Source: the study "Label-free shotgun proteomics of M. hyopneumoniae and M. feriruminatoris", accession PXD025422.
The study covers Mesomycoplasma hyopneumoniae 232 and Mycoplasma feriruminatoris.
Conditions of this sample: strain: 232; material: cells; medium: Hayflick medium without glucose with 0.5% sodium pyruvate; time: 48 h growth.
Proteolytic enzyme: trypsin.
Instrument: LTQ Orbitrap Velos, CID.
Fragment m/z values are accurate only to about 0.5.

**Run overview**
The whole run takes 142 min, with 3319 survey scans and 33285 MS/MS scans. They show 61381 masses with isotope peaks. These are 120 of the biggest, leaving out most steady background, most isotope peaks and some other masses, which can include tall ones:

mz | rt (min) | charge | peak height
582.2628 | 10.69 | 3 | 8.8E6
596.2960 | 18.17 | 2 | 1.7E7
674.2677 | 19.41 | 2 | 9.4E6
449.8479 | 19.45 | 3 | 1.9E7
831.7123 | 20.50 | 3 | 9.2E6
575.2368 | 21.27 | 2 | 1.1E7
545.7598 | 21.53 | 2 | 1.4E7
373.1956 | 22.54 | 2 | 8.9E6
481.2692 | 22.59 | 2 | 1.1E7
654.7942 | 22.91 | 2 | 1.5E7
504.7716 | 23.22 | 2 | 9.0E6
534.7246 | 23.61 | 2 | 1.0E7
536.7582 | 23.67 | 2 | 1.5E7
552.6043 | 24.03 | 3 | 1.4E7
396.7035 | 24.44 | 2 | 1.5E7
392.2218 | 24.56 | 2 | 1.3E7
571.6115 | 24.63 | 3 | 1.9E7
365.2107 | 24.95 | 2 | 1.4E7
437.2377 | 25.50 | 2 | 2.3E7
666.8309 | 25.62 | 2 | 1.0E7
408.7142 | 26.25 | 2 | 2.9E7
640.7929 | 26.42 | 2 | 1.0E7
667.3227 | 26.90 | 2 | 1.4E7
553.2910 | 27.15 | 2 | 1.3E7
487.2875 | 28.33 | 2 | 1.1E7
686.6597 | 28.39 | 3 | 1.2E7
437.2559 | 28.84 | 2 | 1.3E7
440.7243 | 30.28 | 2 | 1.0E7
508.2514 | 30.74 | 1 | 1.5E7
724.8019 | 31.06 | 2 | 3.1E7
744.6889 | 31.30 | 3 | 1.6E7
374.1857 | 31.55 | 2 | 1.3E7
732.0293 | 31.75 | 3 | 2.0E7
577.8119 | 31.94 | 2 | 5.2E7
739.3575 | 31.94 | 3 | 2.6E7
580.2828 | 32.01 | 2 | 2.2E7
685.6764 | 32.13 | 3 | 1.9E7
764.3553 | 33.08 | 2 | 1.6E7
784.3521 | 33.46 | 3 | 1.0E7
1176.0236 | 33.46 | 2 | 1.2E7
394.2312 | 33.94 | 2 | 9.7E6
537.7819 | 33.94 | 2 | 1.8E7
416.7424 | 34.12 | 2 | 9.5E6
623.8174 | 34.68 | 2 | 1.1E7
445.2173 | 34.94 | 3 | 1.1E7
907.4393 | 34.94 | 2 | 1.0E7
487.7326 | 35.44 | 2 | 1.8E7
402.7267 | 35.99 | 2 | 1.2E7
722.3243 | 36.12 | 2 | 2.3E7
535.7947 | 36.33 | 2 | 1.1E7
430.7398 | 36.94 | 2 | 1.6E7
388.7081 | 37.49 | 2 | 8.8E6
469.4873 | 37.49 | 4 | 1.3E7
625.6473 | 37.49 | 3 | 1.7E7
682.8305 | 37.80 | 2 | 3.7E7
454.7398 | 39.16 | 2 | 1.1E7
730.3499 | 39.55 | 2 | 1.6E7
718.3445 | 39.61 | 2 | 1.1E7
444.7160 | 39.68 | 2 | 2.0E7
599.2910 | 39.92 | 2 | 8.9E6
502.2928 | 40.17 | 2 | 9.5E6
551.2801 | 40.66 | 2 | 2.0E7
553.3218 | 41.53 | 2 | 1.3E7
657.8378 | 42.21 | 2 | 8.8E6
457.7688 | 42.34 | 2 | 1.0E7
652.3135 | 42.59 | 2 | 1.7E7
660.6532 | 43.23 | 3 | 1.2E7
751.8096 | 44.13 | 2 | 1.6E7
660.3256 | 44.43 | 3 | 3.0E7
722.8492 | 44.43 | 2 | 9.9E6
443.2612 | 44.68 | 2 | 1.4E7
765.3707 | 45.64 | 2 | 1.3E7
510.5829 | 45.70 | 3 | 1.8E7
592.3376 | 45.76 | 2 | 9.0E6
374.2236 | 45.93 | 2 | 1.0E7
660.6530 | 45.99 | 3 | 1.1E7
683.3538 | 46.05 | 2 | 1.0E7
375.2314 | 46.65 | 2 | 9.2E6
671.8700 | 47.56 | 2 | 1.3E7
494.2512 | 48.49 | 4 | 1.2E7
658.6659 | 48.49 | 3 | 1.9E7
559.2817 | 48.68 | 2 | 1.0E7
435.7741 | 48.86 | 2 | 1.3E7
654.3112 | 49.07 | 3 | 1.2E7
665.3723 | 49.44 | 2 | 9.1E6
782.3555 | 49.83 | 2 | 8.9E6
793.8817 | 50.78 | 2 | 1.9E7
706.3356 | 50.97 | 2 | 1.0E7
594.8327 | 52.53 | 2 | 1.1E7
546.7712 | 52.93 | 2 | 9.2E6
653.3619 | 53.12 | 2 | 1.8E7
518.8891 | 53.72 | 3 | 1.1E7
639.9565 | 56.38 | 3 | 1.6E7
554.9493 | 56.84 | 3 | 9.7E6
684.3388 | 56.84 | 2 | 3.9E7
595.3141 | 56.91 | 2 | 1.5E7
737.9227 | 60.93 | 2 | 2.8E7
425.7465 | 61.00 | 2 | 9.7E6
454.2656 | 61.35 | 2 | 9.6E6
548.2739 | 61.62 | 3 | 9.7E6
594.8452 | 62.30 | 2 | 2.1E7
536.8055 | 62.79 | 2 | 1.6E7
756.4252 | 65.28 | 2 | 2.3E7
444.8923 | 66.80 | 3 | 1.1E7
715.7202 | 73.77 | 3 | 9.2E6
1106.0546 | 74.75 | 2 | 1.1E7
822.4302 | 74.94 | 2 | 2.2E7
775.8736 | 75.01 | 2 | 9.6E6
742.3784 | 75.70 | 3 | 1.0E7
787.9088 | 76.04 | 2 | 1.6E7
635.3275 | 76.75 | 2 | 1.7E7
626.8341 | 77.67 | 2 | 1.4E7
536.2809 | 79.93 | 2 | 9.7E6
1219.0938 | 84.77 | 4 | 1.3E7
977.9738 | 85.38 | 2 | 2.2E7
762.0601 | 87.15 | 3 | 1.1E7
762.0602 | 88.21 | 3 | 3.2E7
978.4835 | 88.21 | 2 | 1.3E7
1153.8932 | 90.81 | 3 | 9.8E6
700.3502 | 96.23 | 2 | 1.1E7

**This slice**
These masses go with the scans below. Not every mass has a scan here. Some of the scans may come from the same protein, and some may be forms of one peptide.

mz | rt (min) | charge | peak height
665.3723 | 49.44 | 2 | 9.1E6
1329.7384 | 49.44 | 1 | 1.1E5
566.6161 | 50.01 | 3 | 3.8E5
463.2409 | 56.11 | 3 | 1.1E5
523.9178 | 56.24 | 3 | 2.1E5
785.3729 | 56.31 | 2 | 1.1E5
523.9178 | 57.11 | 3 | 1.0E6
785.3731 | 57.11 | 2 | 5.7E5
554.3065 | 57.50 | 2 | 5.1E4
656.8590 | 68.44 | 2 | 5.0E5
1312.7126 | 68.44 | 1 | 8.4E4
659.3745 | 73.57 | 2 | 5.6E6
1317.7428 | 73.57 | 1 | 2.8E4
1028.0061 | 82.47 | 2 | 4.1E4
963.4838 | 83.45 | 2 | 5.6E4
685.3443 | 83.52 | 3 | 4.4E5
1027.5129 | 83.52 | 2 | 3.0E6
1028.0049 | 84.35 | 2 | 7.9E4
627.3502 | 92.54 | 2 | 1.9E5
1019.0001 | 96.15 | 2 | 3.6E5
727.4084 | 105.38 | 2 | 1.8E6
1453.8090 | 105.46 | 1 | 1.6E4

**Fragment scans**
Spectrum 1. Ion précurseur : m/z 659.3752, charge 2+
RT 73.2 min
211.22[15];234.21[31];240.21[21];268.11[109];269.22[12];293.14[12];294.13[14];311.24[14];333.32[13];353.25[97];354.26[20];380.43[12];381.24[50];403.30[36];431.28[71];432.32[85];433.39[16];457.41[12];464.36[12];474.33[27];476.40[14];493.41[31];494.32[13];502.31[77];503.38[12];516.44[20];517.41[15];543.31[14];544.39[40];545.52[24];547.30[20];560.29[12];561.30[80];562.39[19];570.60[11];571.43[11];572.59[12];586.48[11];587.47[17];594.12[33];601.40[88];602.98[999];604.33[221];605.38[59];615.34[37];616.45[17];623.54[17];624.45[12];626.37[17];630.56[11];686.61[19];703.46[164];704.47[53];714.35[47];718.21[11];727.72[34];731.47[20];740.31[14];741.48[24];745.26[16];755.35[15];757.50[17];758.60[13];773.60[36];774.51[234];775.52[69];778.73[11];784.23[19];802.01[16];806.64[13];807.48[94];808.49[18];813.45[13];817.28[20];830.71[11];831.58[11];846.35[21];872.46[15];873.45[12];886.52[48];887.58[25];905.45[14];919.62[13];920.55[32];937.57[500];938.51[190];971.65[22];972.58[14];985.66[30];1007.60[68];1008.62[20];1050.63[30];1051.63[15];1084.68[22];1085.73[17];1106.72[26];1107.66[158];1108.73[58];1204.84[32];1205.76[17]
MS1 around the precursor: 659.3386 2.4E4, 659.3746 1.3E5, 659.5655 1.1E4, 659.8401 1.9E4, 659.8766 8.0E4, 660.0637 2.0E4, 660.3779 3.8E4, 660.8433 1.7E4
Marked peaks: y12²⁺ at 602.98; y9 at 937.57; y8 at 774.51; y6 at 604.33; y9 isotope at 938.51; y7 at 703.46; y11 at 1107.66; b3 at 268.11; a4 at 353.25; y4 at 432.32; y8 isotope at 775.52; y6 isotope at 605.38; y11 isotope at 1108.73; y7 isotope at 704.47; b4 at 381.24; b9 at 886.52; b7 at 714.35; b5 at 544.39; b6 at 615.34; y12 at 1204.84; y9-NH3 at 920.55; y2 at 234.21; b10 at 985.66; y10 at 1050.63; b9 isotope at 887.58; b11 at 1084.68; a3 at 240.21; a5 at 516.44; y5 at 547.30; b6 isotope at 616.45; y12 isotope at 1205.76; b11 isotope at 1085.73; y4 isotope at 433.39; y10 isotope at 1051.63
Match: IPGIYAVGDVVSK, 0.99
Source protein: Thioredoxin reductase (trxB, Q601C1, Mesomycoplasma hyopneumoniae)

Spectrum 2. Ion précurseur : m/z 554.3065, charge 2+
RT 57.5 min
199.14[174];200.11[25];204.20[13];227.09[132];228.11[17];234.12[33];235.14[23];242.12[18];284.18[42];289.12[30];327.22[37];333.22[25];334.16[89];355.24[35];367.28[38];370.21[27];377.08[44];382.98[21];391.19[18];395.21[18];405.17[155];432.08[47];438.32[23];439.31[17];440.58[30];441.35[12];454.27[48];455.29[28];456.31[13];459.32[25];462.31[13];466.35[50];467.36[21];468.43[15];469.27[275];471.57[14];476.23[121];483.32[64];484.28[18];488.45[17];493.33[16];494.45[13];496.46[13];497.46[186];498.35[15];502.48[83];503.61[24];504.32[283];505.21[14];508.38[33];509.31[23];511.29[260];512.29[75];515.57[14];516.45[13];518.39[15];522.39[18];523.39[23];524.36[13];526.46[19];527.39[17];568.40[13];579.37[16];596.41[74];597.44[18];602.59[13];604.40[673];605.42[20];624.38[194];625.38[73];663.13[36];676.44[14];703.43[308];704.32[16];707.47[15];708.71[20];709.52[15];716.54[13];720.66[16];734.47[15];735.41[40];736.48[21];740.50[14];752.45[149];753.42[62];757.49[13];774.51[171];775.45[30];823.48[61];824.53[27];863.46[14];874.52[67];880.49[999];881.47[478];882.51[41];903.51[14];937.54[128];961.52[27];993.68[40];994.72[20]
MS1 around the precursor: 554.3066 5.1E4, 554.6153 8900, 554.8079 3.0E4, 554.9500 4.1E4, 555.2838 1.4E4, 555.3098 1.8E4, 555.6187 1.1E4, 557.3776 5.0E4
Relative to scan 1, this peptide measures about 210.14 Da lighter. Recurring here: that scan's y2, y6, y7, y8 and y9. Moved by the same mass: that scan's b5 to 334.16 (b3 here), b6 to 405.17 (b4 here), b7 to 504.32 (b5 here), b10 to 775.45 (b8 here), b11 to 874.52 (b9 here).
Marked peaks: y6 at 604.40; y7 at 703.43; b5 at 504.32; y9²⁺ at 469.27; y8 at 774.51; b4 at 405.17; y9 at 937.54; b3 at 334.16; b9 at 874.52; y2 at 234.12; b8 at 775.45; b10 at 961.52; y3 at 333.22; y6 isotope at 605.42; y7 isotope at 704.32; b5 isotope at 505.21
Match: GIYAVGDVVSK, 0.99
Source protein: Thioredoxin reductase (trxB, Q601C1, Mesomycoplasma hyopneumoniae)

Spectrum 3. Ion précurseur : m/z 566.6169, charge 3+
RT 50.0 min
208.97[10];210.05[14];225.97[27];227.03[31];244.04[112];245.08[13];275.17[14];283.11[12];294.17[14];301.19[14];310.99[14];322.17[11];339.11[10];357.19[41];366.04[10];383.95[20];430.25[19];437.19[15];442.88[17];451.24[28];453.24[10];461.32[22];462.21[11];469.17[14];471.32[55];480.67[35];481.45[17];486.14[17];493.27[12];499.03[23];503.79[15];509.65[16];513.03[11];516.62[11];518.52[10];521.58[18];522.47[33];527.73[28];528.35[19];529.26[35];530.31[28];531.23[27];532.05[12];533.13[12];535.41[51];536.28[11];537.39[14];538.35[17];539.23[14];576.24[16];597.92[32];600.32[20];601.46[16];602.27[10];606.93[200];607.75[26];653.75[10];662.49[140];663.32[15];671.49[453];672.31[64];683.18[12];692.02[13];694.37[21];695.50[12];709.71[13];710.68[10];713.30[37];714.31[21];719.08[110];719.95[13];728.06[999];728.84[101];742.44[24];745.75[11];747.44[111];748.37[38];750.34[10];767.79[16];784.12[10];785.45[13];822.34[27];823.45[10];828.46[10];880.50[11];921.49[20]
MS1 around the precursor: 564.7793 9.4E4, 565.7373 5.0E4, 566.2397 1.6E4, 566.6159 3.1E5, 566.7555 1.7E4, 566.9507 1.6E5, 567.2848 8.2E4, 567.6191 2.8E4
Marked peaks: y13²⁺ at 728.06; y12²⁺ at 671.49; y11²⁺ at 606.93; y12-H2O²⁺ at 662.49; b2 at 244.04; y13-H2O²⁺ at 719.08; y8²⁺ at 471.32; y6 at 713.30; b2-NH3 at 227.03; y9²⁺ at 527.73; b2-H2O at 225.97; y4 at 461.32; y6 isotope at 714.31
Match: DQLESALIDHN[+0.9840]GEKK, 0.95
Source protein: Thioredoxin reductase (trxB, Q601C1, Mesomycoplasma hyopneumoniae)

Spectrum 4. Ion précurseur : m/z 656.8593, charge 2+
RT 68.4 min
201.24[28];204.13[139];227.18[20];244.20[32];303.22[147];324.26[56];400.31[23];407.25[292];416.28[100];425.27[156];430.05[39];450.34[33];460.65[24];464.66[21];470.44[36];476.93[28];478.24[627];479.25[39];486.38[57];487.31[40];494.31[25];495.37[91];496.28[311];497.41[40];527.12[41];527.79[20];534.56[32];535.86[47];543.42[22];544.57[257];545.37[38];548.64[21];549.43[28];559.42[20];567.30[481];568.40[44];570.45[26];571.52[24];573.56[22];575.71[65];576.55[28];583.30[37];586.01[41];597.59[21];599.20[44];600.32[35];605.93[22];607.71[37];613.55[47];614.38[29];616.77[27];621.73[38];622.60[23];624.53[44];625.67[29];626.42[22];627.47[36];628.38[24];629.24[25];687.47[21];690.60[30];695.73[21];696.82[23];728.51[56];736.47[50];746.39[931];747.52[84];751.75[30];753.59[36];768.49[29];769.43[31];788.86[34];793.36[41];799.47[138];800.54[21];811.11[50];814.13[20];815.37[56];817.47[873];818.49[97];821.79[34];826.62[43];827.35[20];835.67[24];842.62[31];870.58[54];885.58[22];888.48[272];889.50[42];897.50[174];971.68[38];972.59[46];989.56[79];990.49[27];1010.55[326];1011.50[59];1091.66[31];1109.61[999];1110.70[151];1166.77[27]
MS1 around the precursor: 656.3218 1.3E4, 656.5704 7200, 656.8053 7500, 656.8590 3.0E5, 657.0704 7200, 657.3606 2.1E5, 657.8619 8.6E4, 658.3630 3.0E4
Marked peaks: b12 at 1109.61; y8 at 746.39; y9 at 817.47; b5-H2O at 478.24; b6 at 567.30; b11 at 1010.55; b5 at 496.28; b4-H2O at 407.25; y10 at 888.48; b10 at 897.50; b4 at 425.27; b12 isotope at 1110.70; y3 at 303.22; y2 at 204.13; y9-H2O at 799.47; y4 at 416.28; y9 isotope at 818.49; y11²⁺ at 495.37; y8 isotope at 747.52; y11 at 989.56; b11 isotope at 1011.50; b3 at 324.26; y8-H2O at 728.51; y10-H2O at 870.58; b6 isotope at 568.40; y10 isotope at 889.50; y5 at 487.31; b5 isotope at 497.41; b12-H2O at 1091.66; b8 at 769.43; y11 isotope at 990.49; b13 at 1166.77; y9-H2O isotope at 800.54
Match: [-17.0265]-QIVTAASDGAIVGK, 0.99
Source protein: Thioredoxin reductase (trxB, Q601C1, Mesomycoplasma hyopneumoniae)

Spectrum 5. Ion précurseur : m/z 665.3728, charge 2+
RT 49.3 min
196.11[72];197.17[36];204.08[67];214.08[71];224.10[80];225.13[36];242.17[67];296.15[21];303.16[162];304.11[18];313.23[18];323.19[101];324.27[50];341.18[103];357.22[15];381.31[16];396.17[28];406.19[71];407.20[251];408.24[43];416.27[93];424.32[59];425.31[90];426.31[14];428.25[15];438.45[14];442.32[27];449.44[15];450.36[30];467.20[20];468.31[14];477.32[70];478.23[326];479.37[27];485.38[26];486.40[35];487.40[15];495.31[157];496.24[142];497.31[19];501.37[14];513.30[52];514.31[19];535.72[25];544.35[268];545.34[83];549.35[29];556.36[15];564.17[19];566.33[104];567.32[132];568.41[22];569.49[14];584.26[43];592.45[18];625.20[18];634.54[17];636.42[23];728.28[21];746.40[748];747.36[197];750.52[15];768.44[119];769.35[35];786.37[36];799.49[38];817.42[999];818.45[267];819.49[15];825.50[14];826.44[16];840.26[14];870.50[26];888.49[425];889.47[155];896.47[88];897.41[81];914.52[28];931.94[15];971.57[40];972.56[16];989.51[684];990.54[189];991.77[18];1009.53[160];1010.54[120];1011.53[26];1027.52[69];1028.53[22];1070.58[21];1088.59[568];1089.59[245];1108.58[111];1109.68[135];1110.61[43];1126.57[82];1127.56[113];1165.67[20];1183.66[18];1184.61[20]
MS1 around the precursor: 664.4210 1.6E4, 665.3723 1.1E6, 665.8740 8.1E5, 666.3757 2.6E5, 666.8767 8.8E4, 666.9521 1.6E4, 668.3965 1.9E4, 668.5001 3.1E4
Compared with scan 4, the neutral mass is about 17.03 Da heavier. Recurring here: that scan's y2, y3, y4, y8, y9, y10 and y11. Moved by the same mass: that scan's b3 to 341.18, b4 to 442.32, b5 to 513.30, b6 to 584.26, b8 to 786.37.
Marked peaks: y9 at 817.42; y8 at 746.40; y11 at 989.51; y12 at 1088.59; y10 at 888.49; y6 at 544.35; y9 isotope at 818.45; y12 isotope at 1089.59; y8 isotope at 747.36; y11 isotope at 990.54; y3 at 303.16; b11-H2O at 1009.53; b5-H2O at 495.31; y10 isotope at 889.47; b6-NH3 at 567.32; b8-H2O at 768.44; b12-H2O at 1108.58; b6-H2O at 566.33; b3 at 341.18; b3-H2O at 323.19; y4 at 416.27; b4-NH3 at 425.31; b10-H2O at 896.47; y6 isotope at 545.34; b12 at 1126.57; b2-H2O at 224.10; a2 at 214.08; b11 at 1027.52; b2 at 242.17; y2 at 204.08; b4-H2O at 424.32; b5 at 513.30; b6 at 584.26; y11-H2O at 971.57; y9-H2O at 799.49; b8 at 786.37; b10 at 914.52; b4 at 442.32; y10-H2O at 870.50; a5 at 485.38; b11 isotope at 1028.53; b6-NH3 isotope at 568.41; y12-H2O at 1070.58; y13-NH3 at 1184.61; b13-H2O at 1165.67; b5 isotope at 514.31; b4-NH3 isotope at 426.31
Match: QIVTAASDGAIVGK, 0.99
Source protein: Thioredoxin reductase (trxB, Q601C1, Mesomycoplasma hyopneumoniae)

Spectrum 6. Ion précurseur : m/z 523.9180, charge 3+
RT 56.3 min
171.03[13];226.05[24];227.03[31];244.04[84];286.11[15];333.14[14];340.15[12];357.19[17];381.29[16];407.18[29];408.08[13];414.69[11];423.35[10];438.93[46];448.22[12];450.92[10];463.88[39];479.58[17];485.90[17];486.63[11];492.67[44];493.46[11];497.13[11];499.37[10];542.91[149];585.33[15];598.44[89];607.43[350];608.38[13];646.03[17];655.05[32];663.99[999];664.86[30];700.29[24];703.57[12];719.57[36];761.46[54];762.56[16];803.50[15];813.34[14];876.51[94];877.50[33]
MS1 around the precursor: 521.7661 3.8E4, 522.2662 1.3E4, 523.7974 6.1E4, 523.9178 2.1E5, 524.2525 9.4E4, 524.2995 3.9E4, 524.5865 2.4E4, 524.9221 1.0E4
Against scan 3, the neutral mass is about 128.10 Da lighter. Shared peaks include that scan's b2. Moved by the same mass, divided by the ion's charge: that scan's y8²⁺ to 407.18 (y7²⁺ here), y9²⁺ to 463.88 (y8²⁺ here), y11²⁺ to 542.91 (y10²⁺ here), y12²⁺ to 607.43 (y11²⁺ here), y13²⁺ to 663.99 (y12²⁺ here).
Marked peaks: y12²⁺ at 663.99; y11²⁺ at 607.43; y10²⁺ at 542.91; y11-H2O²⁺ at 598.44; b2 at 244.04; y8²⁺ at 463.88; y12-H2O²⁺ at 655.05; b2-NH3 at 227.03; y7²⁺ at 407.18; y6 at 700.29; b2-H2O at 226.05
Match: DQLESALIDHN[+0.9840]GEK, 0.98
Source protein: Thioredoxin reductase (trxB, Q601C1, Mesomycoplasma hyopneumoniae)

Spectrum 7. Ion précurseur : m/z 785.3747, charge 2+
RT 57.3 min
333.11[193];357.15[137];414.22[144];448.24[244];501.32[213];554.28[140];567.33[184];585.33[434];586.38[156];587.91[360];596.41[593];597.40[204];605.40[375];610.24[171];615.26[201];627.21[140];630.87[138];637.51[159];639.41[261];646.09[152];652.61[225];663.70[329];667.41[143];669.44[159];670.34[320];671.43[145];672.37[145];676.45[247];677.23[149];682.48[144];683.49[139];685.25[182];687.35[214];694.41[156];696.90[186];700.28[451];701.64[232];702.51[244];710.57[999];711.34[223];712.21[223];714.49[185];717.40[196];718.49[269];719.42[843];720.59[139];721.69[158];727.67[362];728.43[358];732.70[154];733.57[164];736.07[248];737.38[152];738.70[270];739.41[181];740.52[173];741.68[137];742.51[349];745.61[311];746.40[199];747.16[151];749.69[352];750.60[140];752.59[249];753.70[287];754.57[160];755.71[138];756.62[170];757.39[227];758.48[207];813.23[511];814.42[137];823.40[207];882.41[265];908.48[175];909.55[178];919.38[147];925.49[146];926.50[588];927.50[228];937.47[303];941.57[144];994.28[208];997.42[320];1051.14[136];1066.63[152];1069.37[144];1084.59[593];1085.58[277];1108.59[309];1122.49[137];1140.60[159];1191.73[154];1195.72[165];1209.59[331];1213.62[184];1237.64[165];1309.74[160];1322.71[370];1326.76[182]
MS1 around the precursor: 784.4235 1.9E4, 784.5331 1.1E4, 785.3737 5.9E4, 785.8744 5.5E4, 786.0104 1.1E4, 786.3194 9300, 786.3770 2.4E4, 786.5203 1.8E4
Compared with scan 3, the neutral mass is about 128.09 Da lighter. Moved by the same mass, divided by the ion's charge: scan 3's y4 to 333.11 (y3 here), y6 to 585.33 (y5 here), y13²⁺ to 663.70 (y12²⁺ here).
Marked peaks: y10 at 1084.59; y8 at 926.50; y7 at 813.23; y6 at 700.28; y5 at 585.33; y12²⁺ at 663.70; y9 at 997.42; y10 isotope at 1085.58; y4 at 448.24; y8 isotope at 927.50; b7 at 757.39; y3 at 333.11; y11 at 1213.62; y12 at 1326.76; b7-H2O at 739.41; b11 at 1237.64; y5 isotope at 586.38; b6-NH3 at 627.21; y7 isotope at 814.42; b10 at 1122.49; b3 at 357.15
Match: DQLESALIDHN[+0.9840]GEK, 0.98
Source protein: Thioredoxin reductase (trxB, Q601C1, Mesomycoplasma hyopneumoniae)

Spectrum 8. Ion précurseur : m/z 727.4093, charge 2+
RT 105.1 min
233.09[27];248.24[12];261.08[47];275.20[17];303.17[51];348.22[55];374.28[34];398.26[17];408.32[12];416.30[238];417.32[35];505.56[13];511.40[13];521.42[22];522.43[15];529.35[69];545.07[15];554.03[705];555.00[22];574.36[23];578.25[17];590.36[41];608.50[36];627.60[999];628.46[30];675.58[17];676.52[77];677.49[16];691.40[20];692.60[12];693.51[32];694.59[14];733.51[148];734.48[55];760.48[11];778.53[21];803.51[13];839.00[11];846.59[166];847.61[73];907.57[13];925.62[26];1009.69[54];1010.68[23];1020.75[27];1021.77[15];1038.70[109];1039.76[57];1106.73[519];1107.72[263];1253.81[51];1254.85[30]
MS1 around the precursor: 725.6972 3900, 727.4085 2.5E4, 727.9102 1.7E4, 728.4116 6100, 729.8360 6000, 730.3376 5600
Marked peaks: y11²⁺ at 627.60; y10²⁺ at 554.03; y10 at 1106.73; y10 isotope at 1107.72; y4 at 416.30; y8 at 846.59; y7 at 733.51; b9 at 1038.70; y6 at 676.52; y8 isotope at 847.61; y5 at 529.35; b9 isotope at 1039.76; y7 isotope at 734.48; b3 at 348.22; y9 at 1009.69; y11 at 1253.81; b5-H2O at 590.36; b5 at 608.50; a6 at 693.51; y11 isotope at 1254.85; b9-H2O at 1020.75; b8 at 925.62; b7 at 778.53; y6 isotope at 677.49; b9-H2O isotope at 1021.77; b8-H2O at 907.57; y2 at 248.24; b7-H2O at 760.48
Match: SLFPYIGFLPATK, 0.99
Source protein: Thioredoxin reductase (trxB, Q601C1, Mesomycoplasma hyopneumoniae)

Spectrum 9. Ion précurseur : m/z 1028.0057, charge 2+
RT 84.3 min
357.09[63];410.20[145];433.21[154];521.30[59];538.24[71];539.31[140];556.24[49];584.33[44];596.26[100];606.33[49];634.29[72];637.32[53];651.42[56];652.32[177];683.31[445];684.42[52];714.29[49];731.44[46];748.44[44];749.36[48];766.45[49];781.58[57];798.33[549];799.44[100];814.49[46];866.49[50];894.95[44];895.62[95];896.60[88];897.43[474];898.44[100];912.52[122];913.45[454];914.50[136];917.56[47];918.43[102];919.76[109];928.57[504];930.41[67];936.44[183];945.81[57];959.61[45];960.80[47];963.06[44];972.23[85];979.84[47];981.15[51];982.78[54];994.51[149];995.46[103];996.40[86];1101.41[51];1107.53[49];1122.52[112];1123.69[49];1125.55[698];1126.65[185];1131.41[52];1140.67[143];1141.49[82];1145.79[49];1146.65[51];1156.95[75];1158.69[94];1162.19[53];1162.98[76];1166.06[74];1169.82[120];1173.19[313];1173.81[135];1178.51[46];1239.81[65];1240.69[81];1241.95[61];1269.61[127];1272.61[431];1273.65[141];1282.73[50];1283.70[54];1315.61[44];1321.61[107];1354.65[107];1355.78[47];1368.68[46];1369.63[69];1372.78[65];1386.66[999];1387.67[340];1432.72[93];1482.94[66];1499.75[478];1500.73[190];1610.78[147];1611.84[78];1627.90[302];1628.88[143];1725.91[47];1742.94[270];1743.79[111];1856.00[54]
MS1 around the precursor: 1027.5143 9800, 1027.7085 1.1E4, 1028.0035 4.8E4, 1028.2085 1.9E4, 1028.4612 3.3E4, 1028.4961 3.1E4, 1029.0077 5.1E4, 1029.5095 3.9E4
Marked peaks: y12 at 1386.66; y10 at 1125.55; y7 at 798.33; y16²⁺ at 928.57; y13 at 1499.75; y8 at 897.43; b8-NH3 at 913.45; y6 at 683.31; y11 at 1272.61; y12 isotope at 1387.67; y14 at 1627.90; y15 at 1742.94; y13 isotope at 1500.73; y10 isotope at 1126.65; b6-NH3 at 652.32; y4 at 433.21; y9-H2O at 994.51; y14-NH3 at 1610.78; b4-H2O at 410.20; b10-H2O at 1140.67; y14 isotope at 1628.88; y11 isotope at 1273.65; b5-NH3 at 539.31; b8-NH3 isotope at 914.50; b8-H2O at 912.52; y15 isotope at 1743.79; b12-H2O at 1354.65; y7 isotope at 799.44; y5 at 596.26; y8 isotope at 898.44; b10 at 1158.69; b10-H2O isotope at 1141.49; b11-NH3 at 1240.69; y14-NH3 isotope at 1611.84; b5-H2O at 538.24; y12-NH3 at 1369.63; b8 at 930.41; b12 at 1372.78; b6-H2O at 651.42; y16 at 1856.00; y6 isotope at 684.42; b7-NH3 at 766.45; y10-H2O at 1107.53; b5 at 556.24; y14²⁺ at 814.49; y12-H2O at 1368.68
Match: QALN[+0.9840]QINFIDVDSYGQTK, 0.70; else QALNQ[+0.9840]INFIDVDSYGQTK, 0.25
Source protein: Thioredoxin reductase (trxB, Q601C1, Mesomycoplasma hyopneumoniae)

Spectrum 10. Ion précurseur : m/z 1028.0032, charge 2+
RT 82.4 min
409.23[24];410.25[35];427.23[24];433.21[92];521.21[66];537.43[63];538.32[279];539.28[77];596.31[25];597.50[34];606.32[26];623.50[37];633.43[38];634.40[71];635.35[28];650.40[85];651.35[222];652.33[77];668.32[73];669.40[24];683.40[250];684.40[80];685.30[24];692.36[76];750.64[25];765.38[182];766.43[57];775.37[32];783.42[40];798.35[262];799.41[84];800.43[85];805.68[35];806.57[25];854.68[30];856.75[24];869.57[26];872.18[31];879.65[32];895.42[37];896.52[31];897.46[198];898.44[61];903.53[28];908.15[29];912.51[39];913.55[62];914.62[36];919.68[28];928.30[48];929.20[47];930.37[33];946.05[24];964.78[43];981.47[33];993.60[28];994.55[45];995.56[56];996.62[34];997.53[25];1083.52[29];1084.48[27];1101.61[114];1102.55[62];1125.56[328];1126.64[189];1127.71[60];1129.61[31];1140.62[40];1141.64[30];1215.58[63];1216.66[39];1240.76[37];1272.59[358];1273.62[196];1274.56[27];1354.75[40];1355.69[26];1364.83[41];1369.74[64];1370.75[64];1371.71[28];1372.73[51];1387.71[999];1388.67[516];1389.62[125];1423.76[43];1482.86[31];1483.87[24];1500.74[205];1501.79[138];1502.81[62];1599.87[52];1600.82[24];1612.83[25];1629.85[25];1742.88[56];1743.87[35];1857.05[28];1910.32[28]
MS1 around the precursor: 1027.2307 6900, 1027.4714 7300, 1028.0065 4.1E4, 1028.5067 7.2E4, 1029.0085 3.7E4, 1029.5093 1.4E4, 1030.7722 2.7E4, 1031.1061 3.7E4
Marked peaks: y12 at 1387.71; y12 isotope at 1388.67; y11 at 1272.59; y10 at 1125.56; b5-NH3 at 538.32; y7 at 798.35; y6 at 683.40; b6-NH3 at 651.35; y13 at 1500.74; y8 at 897.46; y11 isotope at 1273.62; y10 isotope at 1126.64; b7-H2O at 765.38; y13 isotope at 1501.79; y4 at 433.21; b6-H2O at 650.40; y7 isotope at 799.41; y6 isotope at 684.40; b5-NH3 isotope at 539.28; b6-NH3 isotope at 652.33; b6 at 668.32; y12-H2O at 1369.74; y12-H2O isotope at 1370.75; b5-H2O at 537.43; b8-NH3 at 913.55; y8 isotope at 898.44; y15 at 1742.88; b12 at 1372.73; y9-H2O at 994.55; b7 at 783.42; b12-H2O at 1354.75; b10-H2O at 1140.62; b8-H2O at 912.51; b8-NH3 isotope at 914.62; y15 isotope at 1743.87; b4-NH3 at 410.25; y5 at 596.31; b4 at 427.23; b4-H2O at 409.23; b6 isotope at 669.40
Match: QALNQIN[+0.9840]FIDVDSYGQTK, 0.99
Source protein: Thioredoxin reductase (trxB, Q601C1, Mesomycoplasma hyopneumoniae)

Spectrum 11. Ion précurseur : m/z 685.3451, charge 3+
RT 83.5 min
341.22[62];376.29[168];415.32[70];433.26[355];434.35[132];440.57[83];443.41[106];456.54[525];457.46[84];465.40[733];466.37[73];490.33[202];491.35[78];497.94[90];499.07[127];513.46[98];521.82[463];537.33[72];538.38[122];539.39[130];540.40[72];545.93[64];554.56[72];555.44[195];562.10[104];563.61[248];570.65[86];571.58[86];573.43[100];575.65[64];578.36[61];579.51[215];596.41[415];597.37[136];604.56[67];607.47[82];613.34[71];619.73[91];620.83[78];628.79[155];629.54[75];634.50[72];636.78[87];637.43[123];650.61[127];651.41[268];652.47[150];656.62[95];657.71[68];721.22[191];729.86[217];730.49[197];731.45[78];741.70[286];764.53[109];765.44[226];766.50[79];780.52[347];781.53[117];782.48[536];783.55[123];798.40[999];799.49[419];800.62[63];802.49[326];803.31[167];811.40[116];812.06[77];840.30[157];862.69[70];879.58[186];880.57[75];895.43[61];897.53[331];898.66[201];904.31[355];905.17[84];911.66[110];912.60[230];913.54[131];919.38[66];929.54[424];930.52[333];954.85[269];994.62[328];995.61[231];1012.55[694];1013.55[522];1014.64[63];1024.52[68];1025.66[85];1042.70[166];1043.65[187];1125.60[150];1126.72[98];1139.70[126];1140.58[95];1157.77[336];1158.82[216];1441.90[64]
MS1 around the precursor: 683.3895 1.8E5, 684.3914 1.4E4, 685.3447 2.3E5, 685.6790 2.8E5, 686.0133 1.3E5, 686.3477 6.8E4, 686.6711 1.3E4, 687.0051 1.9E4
Compared with scan 10, the neutral mass is about 0.98 Da lighter. Shared peaks include scan 10's y4, y5, y7, y8 and y10.
Marked peaks: y7 at 798.40; y9 at 1012.55; b7 at 782.48; y9 isotope at 1013.55; b9²⁺ at 521.82; b8 at 929.54; y7 isotope at 799.49; y5 at 596.41; y4 at 433.26; b16²⁺ at 904.31; b10 at 1157.77; y8 at 897.53; b14-H2O²⁺ at 802.49; b6-NH3 at 651.41; y10²⁺ at 563.61; b7-NH3 at 765.44; b13²⁺ at 729.86; b10 isotope at 1158.82; b10²⁺ at 579.51; y8 isotope at 898.66; b5 at 555.44; y3 at 376.29; b9 at 1042.70; b15²⁺ at 840.30; b6-NH3 isotope at 652.47; y10 at 1125.60; y5 isotope at 597.37; y4 isotope at 434.35; b10-H2O at 1139.70; b7 isotope at 783.55; b5-NH3 at 538.38; b14²⁺ at 811.40; b7-H2O at 764.53; y10 isotope at 1126.72; b10-H2O isotope at 1140.58; y9-H2O²⁺ at 497.94; b7-NH3 isotope at 766.50; b5-H2O at 537.33; y4-H2O at 415.32; y5-H2O at 578.36
Match: QALNQINFIDVDSYGQTK, 0.99
Source protein: Thioredoxin reductase (trxB, Q601C1, Mesomycoplasma hyopneumoniae)

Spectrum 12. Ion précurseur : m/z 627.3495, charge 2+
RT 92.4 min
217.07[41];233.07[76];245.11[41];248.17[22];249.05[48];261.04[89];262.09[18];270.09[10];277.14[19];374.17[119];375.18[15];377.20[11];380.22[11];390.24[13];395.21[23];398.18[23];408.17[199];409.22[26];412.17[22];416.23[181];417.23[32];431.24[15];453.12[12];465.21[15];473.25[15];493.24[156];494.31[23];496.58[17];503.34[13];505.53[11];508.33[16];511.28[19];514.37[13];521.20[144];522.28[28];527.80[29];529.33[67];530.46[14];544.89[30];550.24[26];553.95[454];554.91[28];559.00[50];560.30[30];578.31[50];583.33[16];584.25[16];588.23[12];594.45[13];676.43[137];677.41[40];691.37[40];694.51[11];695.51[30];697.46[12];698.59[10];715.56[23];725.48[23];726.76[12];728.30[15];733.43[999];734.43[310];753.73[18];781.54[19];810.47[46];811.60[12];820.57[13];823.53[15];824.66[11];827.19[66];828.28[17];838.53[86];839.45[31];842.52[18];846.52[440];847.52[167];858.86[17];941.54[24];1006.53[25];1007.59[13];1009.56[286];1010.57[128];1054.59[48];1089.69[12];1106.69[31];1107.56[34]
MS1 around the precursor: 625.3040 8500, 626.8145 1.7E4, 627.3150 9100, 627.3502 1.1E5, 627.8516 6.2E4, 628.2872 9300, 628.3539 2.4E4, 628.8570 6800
Compared with scan 8, the neutral mass is about 200.12 Da lighter. Recurring here: scan 8's y4, y5, y6, y7, y8, y9, y10 and y10²⁺. Shifted by that mass: scan 8's b5 to 408.17 (b3 here), b7 to 578.31 (b5 here), b8 to 725.48 (b6 here), b9 to 838.53 (b7 here).
Marked peaks: y7 at 733.43; y10²⁺ at 553.95; y8 at 846.52; y7 isotope at 734.43; y9 at 1009.56; b3 at 408.17; y4 at 416.23; y8 isotope at 847.52; a4 at 493.24; b4 at 521.20; y6 at 676.43; y9 isotope at 1010.57; b7 at 838.53; y5 at 529.33; b5 at 578.31; a7 at 810.47; a2 at 217.07; b2 at 245.11; y6 isotope at 677.41; b10 at 1107.56; y4 isotope at 417.23; b7 isotope at 839.45; y10 at 1106.69; b5-H2O at 560.30; b4 isotope at 522.28; b3 isotope at 409.22; b9 at 1006.53; y4-H2O at 398.18; y7-H2O at 715.56; b6 at 725.48; y2 at 248.17; y5 isotope at 530.46; b9 isotope at 1007.59
Match: FPYIGFLPATK, 0.99
Source protein: Thioredoxin reductase (trxB, Q601C1, Mesomycoplasma hyopneumoniae)

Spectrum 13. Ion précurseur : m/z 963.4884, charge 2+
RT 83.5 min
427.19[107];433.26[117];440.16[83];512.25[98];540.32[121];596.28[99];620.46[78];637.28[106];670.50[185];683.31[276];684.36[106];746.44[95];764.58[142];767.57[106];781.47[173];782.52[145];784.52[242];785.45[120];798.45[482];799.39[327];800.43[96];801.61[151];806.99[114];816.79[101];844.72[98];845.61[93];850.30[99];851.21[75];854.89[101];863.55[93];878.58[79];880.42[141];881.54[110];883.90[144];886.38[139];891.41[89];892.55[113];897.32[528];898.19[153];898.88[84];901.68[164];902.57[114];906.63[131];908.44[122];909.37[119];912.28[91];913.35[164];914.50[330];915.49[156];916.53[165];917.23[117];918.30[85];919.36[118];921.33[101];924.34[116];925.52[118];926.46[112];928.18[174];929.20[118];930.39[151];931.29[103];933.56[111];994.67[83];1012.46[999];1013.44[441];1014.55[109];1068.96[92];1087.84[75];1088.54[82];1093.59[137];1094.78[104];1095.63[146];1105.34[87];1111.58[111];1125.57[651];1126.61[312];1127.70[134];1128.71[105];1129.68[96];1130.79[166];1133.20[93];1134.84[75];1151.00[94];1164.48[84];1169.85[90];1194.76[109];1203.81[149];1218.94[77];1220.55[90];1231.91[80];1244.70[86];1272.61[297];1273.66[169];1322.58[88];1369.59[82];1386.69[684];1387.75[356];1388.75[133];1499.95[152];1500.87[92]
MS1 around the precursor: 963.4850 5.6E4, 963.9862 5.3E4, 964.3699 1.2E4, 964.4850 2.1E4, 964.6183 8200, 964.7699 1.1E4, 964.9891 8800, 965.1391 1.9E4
Against scan 11, this peptide measures about 128.05 Da lighter. Shared peaks include that scan's y4, y5, y7, y8, y9 and y10. Shifted by that mass: scan 11's b5 to 427.19 (b4 here), b9 to 914.50 (b8 here).
Marked peaks: y9 at 1012.46; y12 at 1386.69; y10 at 1125.57; y8 at 897.32; y7 at 798.45; y9 isotope at 1013.44; y12 isotope at 1387.75; b8 at 914.50; y10 isotope at 1126.61; y11 at 1272.61; y6 at 683.31; y16²⁺ at 928.18; y11 isotope at 1273.66; b8 isotope at 915.49; y8 isotope at 898.19; y8-NH3 at 880.42; b5 at 540.32; y4 at 433.26; b10-NH3 at 1111.58; b4 at 427.19; b6-NH3 or y11²⁺ at 637.28; y6 isotope at 684.36; y5 at 596.28; y12-NH3 at 1369.59
Match: ALNQINFIDVDSYGQTK, 0.99
Source protein: Thioredoxin reductase (trxB, Q601C1, Mesomycoplasma hyopneumoniae)

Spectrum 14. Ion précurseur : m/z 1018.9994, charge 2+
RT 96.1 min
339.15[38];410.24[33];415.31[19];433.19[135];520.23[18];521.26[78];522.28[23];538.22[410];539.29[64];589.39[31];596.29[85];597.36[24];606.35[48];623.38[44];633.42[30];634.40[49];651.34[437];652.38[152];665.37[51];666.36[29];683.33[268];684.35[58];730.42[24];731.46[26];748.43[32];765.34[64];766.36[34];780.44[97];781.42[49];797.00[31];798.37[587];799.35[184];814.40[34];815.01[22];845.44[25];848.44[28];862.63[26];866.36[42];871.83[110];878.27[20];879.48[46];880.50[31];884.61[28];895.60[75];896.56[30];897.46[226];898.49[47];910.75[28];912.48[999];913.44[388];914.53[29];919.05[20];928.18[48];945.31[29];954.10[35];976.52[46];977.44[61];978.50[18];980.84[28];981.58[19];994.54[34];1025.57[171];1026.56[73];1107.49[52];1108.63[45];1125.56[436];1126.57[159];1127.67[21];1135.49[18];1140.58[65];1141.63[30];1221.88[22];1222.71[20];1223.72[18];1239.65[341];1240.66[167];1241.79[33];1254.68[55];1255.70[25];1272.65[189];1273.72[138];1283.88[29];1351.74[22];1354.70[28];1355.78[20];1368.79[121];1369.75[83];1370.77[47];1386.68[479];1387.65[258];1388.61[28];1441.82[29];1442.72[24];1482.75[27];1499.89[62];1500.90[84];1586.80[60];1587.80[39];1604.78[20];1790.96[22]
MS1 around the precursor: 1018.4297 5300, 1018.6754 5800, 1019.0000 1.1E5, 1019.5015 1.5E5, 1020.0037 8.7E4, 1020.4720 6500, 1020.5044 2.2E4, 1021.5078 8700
Relative to scan 11, the neutral mass is about 17.03 Da lighter. Shared peaks include scan 11's y4, y5, y7, y8 and y10. Shifted by that mass: that scan's b5 to 538.22, b7 to 765.34, b8 to 912.48, b9 to 1025.57, b10 to 1140.58.
Marked peaks: b8 at 912.48; y7 at 798.37; y12 at 1386.68; b6 at 651.34; y10 at 1125.56; b5 at 538.22; b8 isotope at 913.44; b11 at 1239.65; y6 at 683.33; y12 isotope at 1387.65; y8 at 897.46; y11 at 1272.65; y7 isotope at 799.35; b9 at 1025.57; b11 isotope at 1240.66; y10 isotope at 1126.57; b6 isotope at 652.38; y11 isotope at 1273.72; y4 at 433.19; y15²⁺ at 871.83; y7-H2O at 780.44; y5 at 596.29; b5-NH3 at 521.26; b9 isotope at 1026.56; b10 at 1140.58; b7 at 765.34; b5 isotope at 539.29; y13 at 1499.89; b14-H2O at 1586.80; y6 isotope at 684.35; y11-H2O at 1254.68; y10-H2O at 1107.49; y6-H2O at 665.37; b6-NH3 at 634.40; y16²⁺ at 928.18; y8 isotope at 898.49; y8-H2O at 879.48; a6 at 623.38; y9-H2O at 994.54; b7 isotope at 766.36; y14²⁺ at 814.40; b4 at 410.24; b7-NH3 at 748.43; b6-H2O at 633.42; b10 isotope at 1141.63; b13 at 1441.82; b12 at 1354.70; y13-NH3 at 1482.75; y11-H2O isotope at 1255.70; y5 isotope at 597.36; b13 isotope at 1442.72; b5-NH3 isotope at 522.28; b14 at 1604.78; b12 isotope at 1355.78; y4-H2O at 415.31; b5-H2O at 520.23
Match: [-17.0265]-QALNQINFIDVDSYGQTK, 0.99
Source protein: Thioredoxin reductase (trxB, Q601C1, Mesomycoplasma hyopneumoniae)

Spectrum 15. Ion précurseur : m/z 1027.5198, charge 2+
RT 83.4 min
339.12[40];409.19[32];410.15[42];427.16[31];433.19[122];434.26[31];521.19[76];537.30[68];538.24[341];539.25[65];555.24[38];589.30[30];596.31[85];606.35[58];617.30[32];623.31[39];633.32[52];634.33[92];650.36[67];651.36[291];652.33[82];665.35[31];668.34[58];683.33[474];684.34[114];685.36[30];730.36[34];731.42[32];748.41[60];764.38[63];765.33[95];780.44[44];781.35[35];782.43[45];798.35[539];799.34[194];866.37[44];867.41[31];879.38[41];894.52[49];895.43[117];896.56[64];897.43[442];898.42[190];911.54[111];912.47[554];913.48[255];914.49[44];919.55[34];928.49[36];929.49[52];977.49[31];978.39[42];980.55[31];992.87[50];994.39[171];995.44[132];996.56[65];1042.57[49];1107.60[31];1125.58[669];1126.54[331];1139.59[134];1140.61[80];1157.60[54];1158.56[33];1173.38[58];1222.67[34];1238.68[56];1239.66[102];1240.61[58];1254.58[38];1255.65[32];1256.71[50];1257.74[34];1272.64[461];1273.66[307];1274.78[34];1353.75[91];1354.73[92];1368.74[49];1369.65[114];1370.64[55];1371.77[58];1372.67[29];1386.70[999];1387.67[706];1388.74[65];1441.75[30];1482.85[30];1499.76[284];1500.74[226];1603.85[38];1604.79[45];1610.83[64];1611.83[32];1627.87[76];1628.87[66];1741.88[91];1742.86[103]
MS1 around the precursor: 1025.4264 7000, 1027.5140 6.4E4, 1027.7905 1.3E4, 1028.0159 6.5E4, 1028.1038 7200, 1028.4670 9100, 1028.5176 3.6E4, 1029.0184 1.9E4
The same neutral mass as scan 11, at another charge and at about the same time. The peaks in common include scan 11's b8, b9, b10, y4, y5, y7, y8 and y10.
Marked peaks: y12 at 1386.70; y12 isotope at 1387.67; y10 at 1125.58; b8-NH3 at 912.47; y7 at 798.35; y6 at 683.33; y11 at 1272.64; y8 at 897.43; b5-NH3 at 538.24; y10 isotope at 1126.54; y11 isotope at 1273.66; b6-NH3 at 651.36; y13 at 1499.76; b8-NH3 isotope at 913.48; y13 isotope at 1500.74; y7 isotope at 799.34; y8 isotope at 898.42; y9-H2O at 994.39; b10-H2O at 1139.59; y4 at 433.19; y6 isotope at 684.34; y12-NH3 at 1369.65; b8-H2O at 911.54; y15 isotope at 1742.86; b11-NH3 at 1239.66; b7-NH3 at 765.33; b12-NH3 at 1354.73; b12-H2O at 1353.75; y15 at 1741.88; y5 at 596.31; b6-NH3 isotope at 652.33; y14 at 1627.87; b5-H2O at 537.30; b6-H2O at 650.36; y14 isotope at 1628.87; b5-NH3 isotope at 539.25; y14-NH3 at 1610.83; b7-H2O at 764.38; b12 at 1371.77; b6 at 668.34; b11-NH3 isotope at 1240.61; b11-H2O at 1238.68; y12-NH3 isotope at 1370.64; b10 at 1157.60; b8 at 929.49; b11 at 1256.71; y12-H2O at 1368.74; b9 at 1042.57; b7 at 782.43; b14-NH3 at 1604.79; y7-H2O at 780.44; b4-NH3 at 410.15; y8-H2O at 879.38; b5 at 555.24; b14-H2O at 1603.85; y11-H2O at 1254.58; b11 isotope at 1257.74; b10 isotope at 1158.56; y14-NH3 isotope at 1611.83; b4-H2O at 409.19; y6-H2O at 665.35; y10-H2O at 1107.60; y4 isotope at 434.26; b4 at 427.16; b13-NH3 at 1441.75; b12 isotope at 1372.67
Match: QALNQINFIDVDSYGQTK, 0.90
Source protein: Thioredoxin reductase (trxB, Q601C1, Mesomycoplasma hyopneumoniae)

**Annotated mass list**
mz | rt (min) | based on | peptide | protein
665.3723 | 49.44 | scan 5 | QIVTAASDGAIVGK | trxB
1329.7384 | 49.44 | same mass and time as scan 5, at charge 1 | QIVTAASDGAIVGK | trxB
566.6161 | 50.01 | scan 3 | DQLESALIDHN[+0.9840]GEKK | trxB
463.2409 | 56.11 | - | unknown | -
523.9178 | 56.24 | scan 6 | DQLESALIDHN[+0.9840]GEK | trxB
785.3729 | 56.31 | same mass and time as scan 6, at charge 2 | DQLESALIDHN[+0.9840]GEK | trxB
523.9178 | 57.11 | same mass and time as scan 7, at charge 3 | DQLESALIDHN[+0.9840]GEK | trxB
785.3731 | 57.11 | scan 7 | DQLESALIDHN[+0.9840]GEK | trxB
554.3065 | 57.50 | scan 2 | GIYAVGDVVSK | trxB
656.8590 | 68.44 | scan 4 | [-17.0265]-QIVTAASDGAIVGK | trxB
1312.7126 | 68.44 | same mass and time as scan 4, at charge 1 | [-17.0265]-QIVTAASDGAIVGK | trxB
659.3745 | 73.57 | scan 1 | IPGIYAVGDVVSK | trxB
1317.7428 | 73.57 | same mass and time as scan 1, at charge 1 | IPGIYAVGDVVSK | trxB
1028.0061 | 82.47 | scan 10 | QALNQIN[+0.9840]FIDVDSYGQTK | trxB
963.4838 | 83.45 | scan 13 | ALNQINFIDVDSYGQTK | trxB
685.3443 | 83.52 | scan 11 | QALNQINFIDVDSYGQTK | trxB
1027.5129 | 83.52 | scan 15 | QALNQINFIDVDSYGQTK | trxB
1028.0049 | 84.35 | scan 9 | QALN[+0.9840]QINFIDVDSYGQTK (site uncertain) | trxB
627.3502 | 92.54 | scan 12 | FPYIGFLPATK | trxB
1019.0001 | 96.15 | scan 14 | [-17.0265]-QALNQINFIDVDSYGQTK | trxB
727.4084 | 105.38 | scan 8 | SLFPYIGFLPATK | trxB
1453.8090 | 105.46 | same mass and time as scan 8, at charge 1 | SLFPYIGFLPATK | trxB

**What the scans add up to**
- Scans 1, 2, 3, 4, 5, 6, 7, 8, 9, 10, 11, 12, 13, 14 and 15: 9 peptides of Thioredoxin reductase (trxB, Q601C1, Mesomycoplasma hyopneumoniae). These scans cover residues 211-225, 231-243, 251-281 and 285-298 of its 305 residues.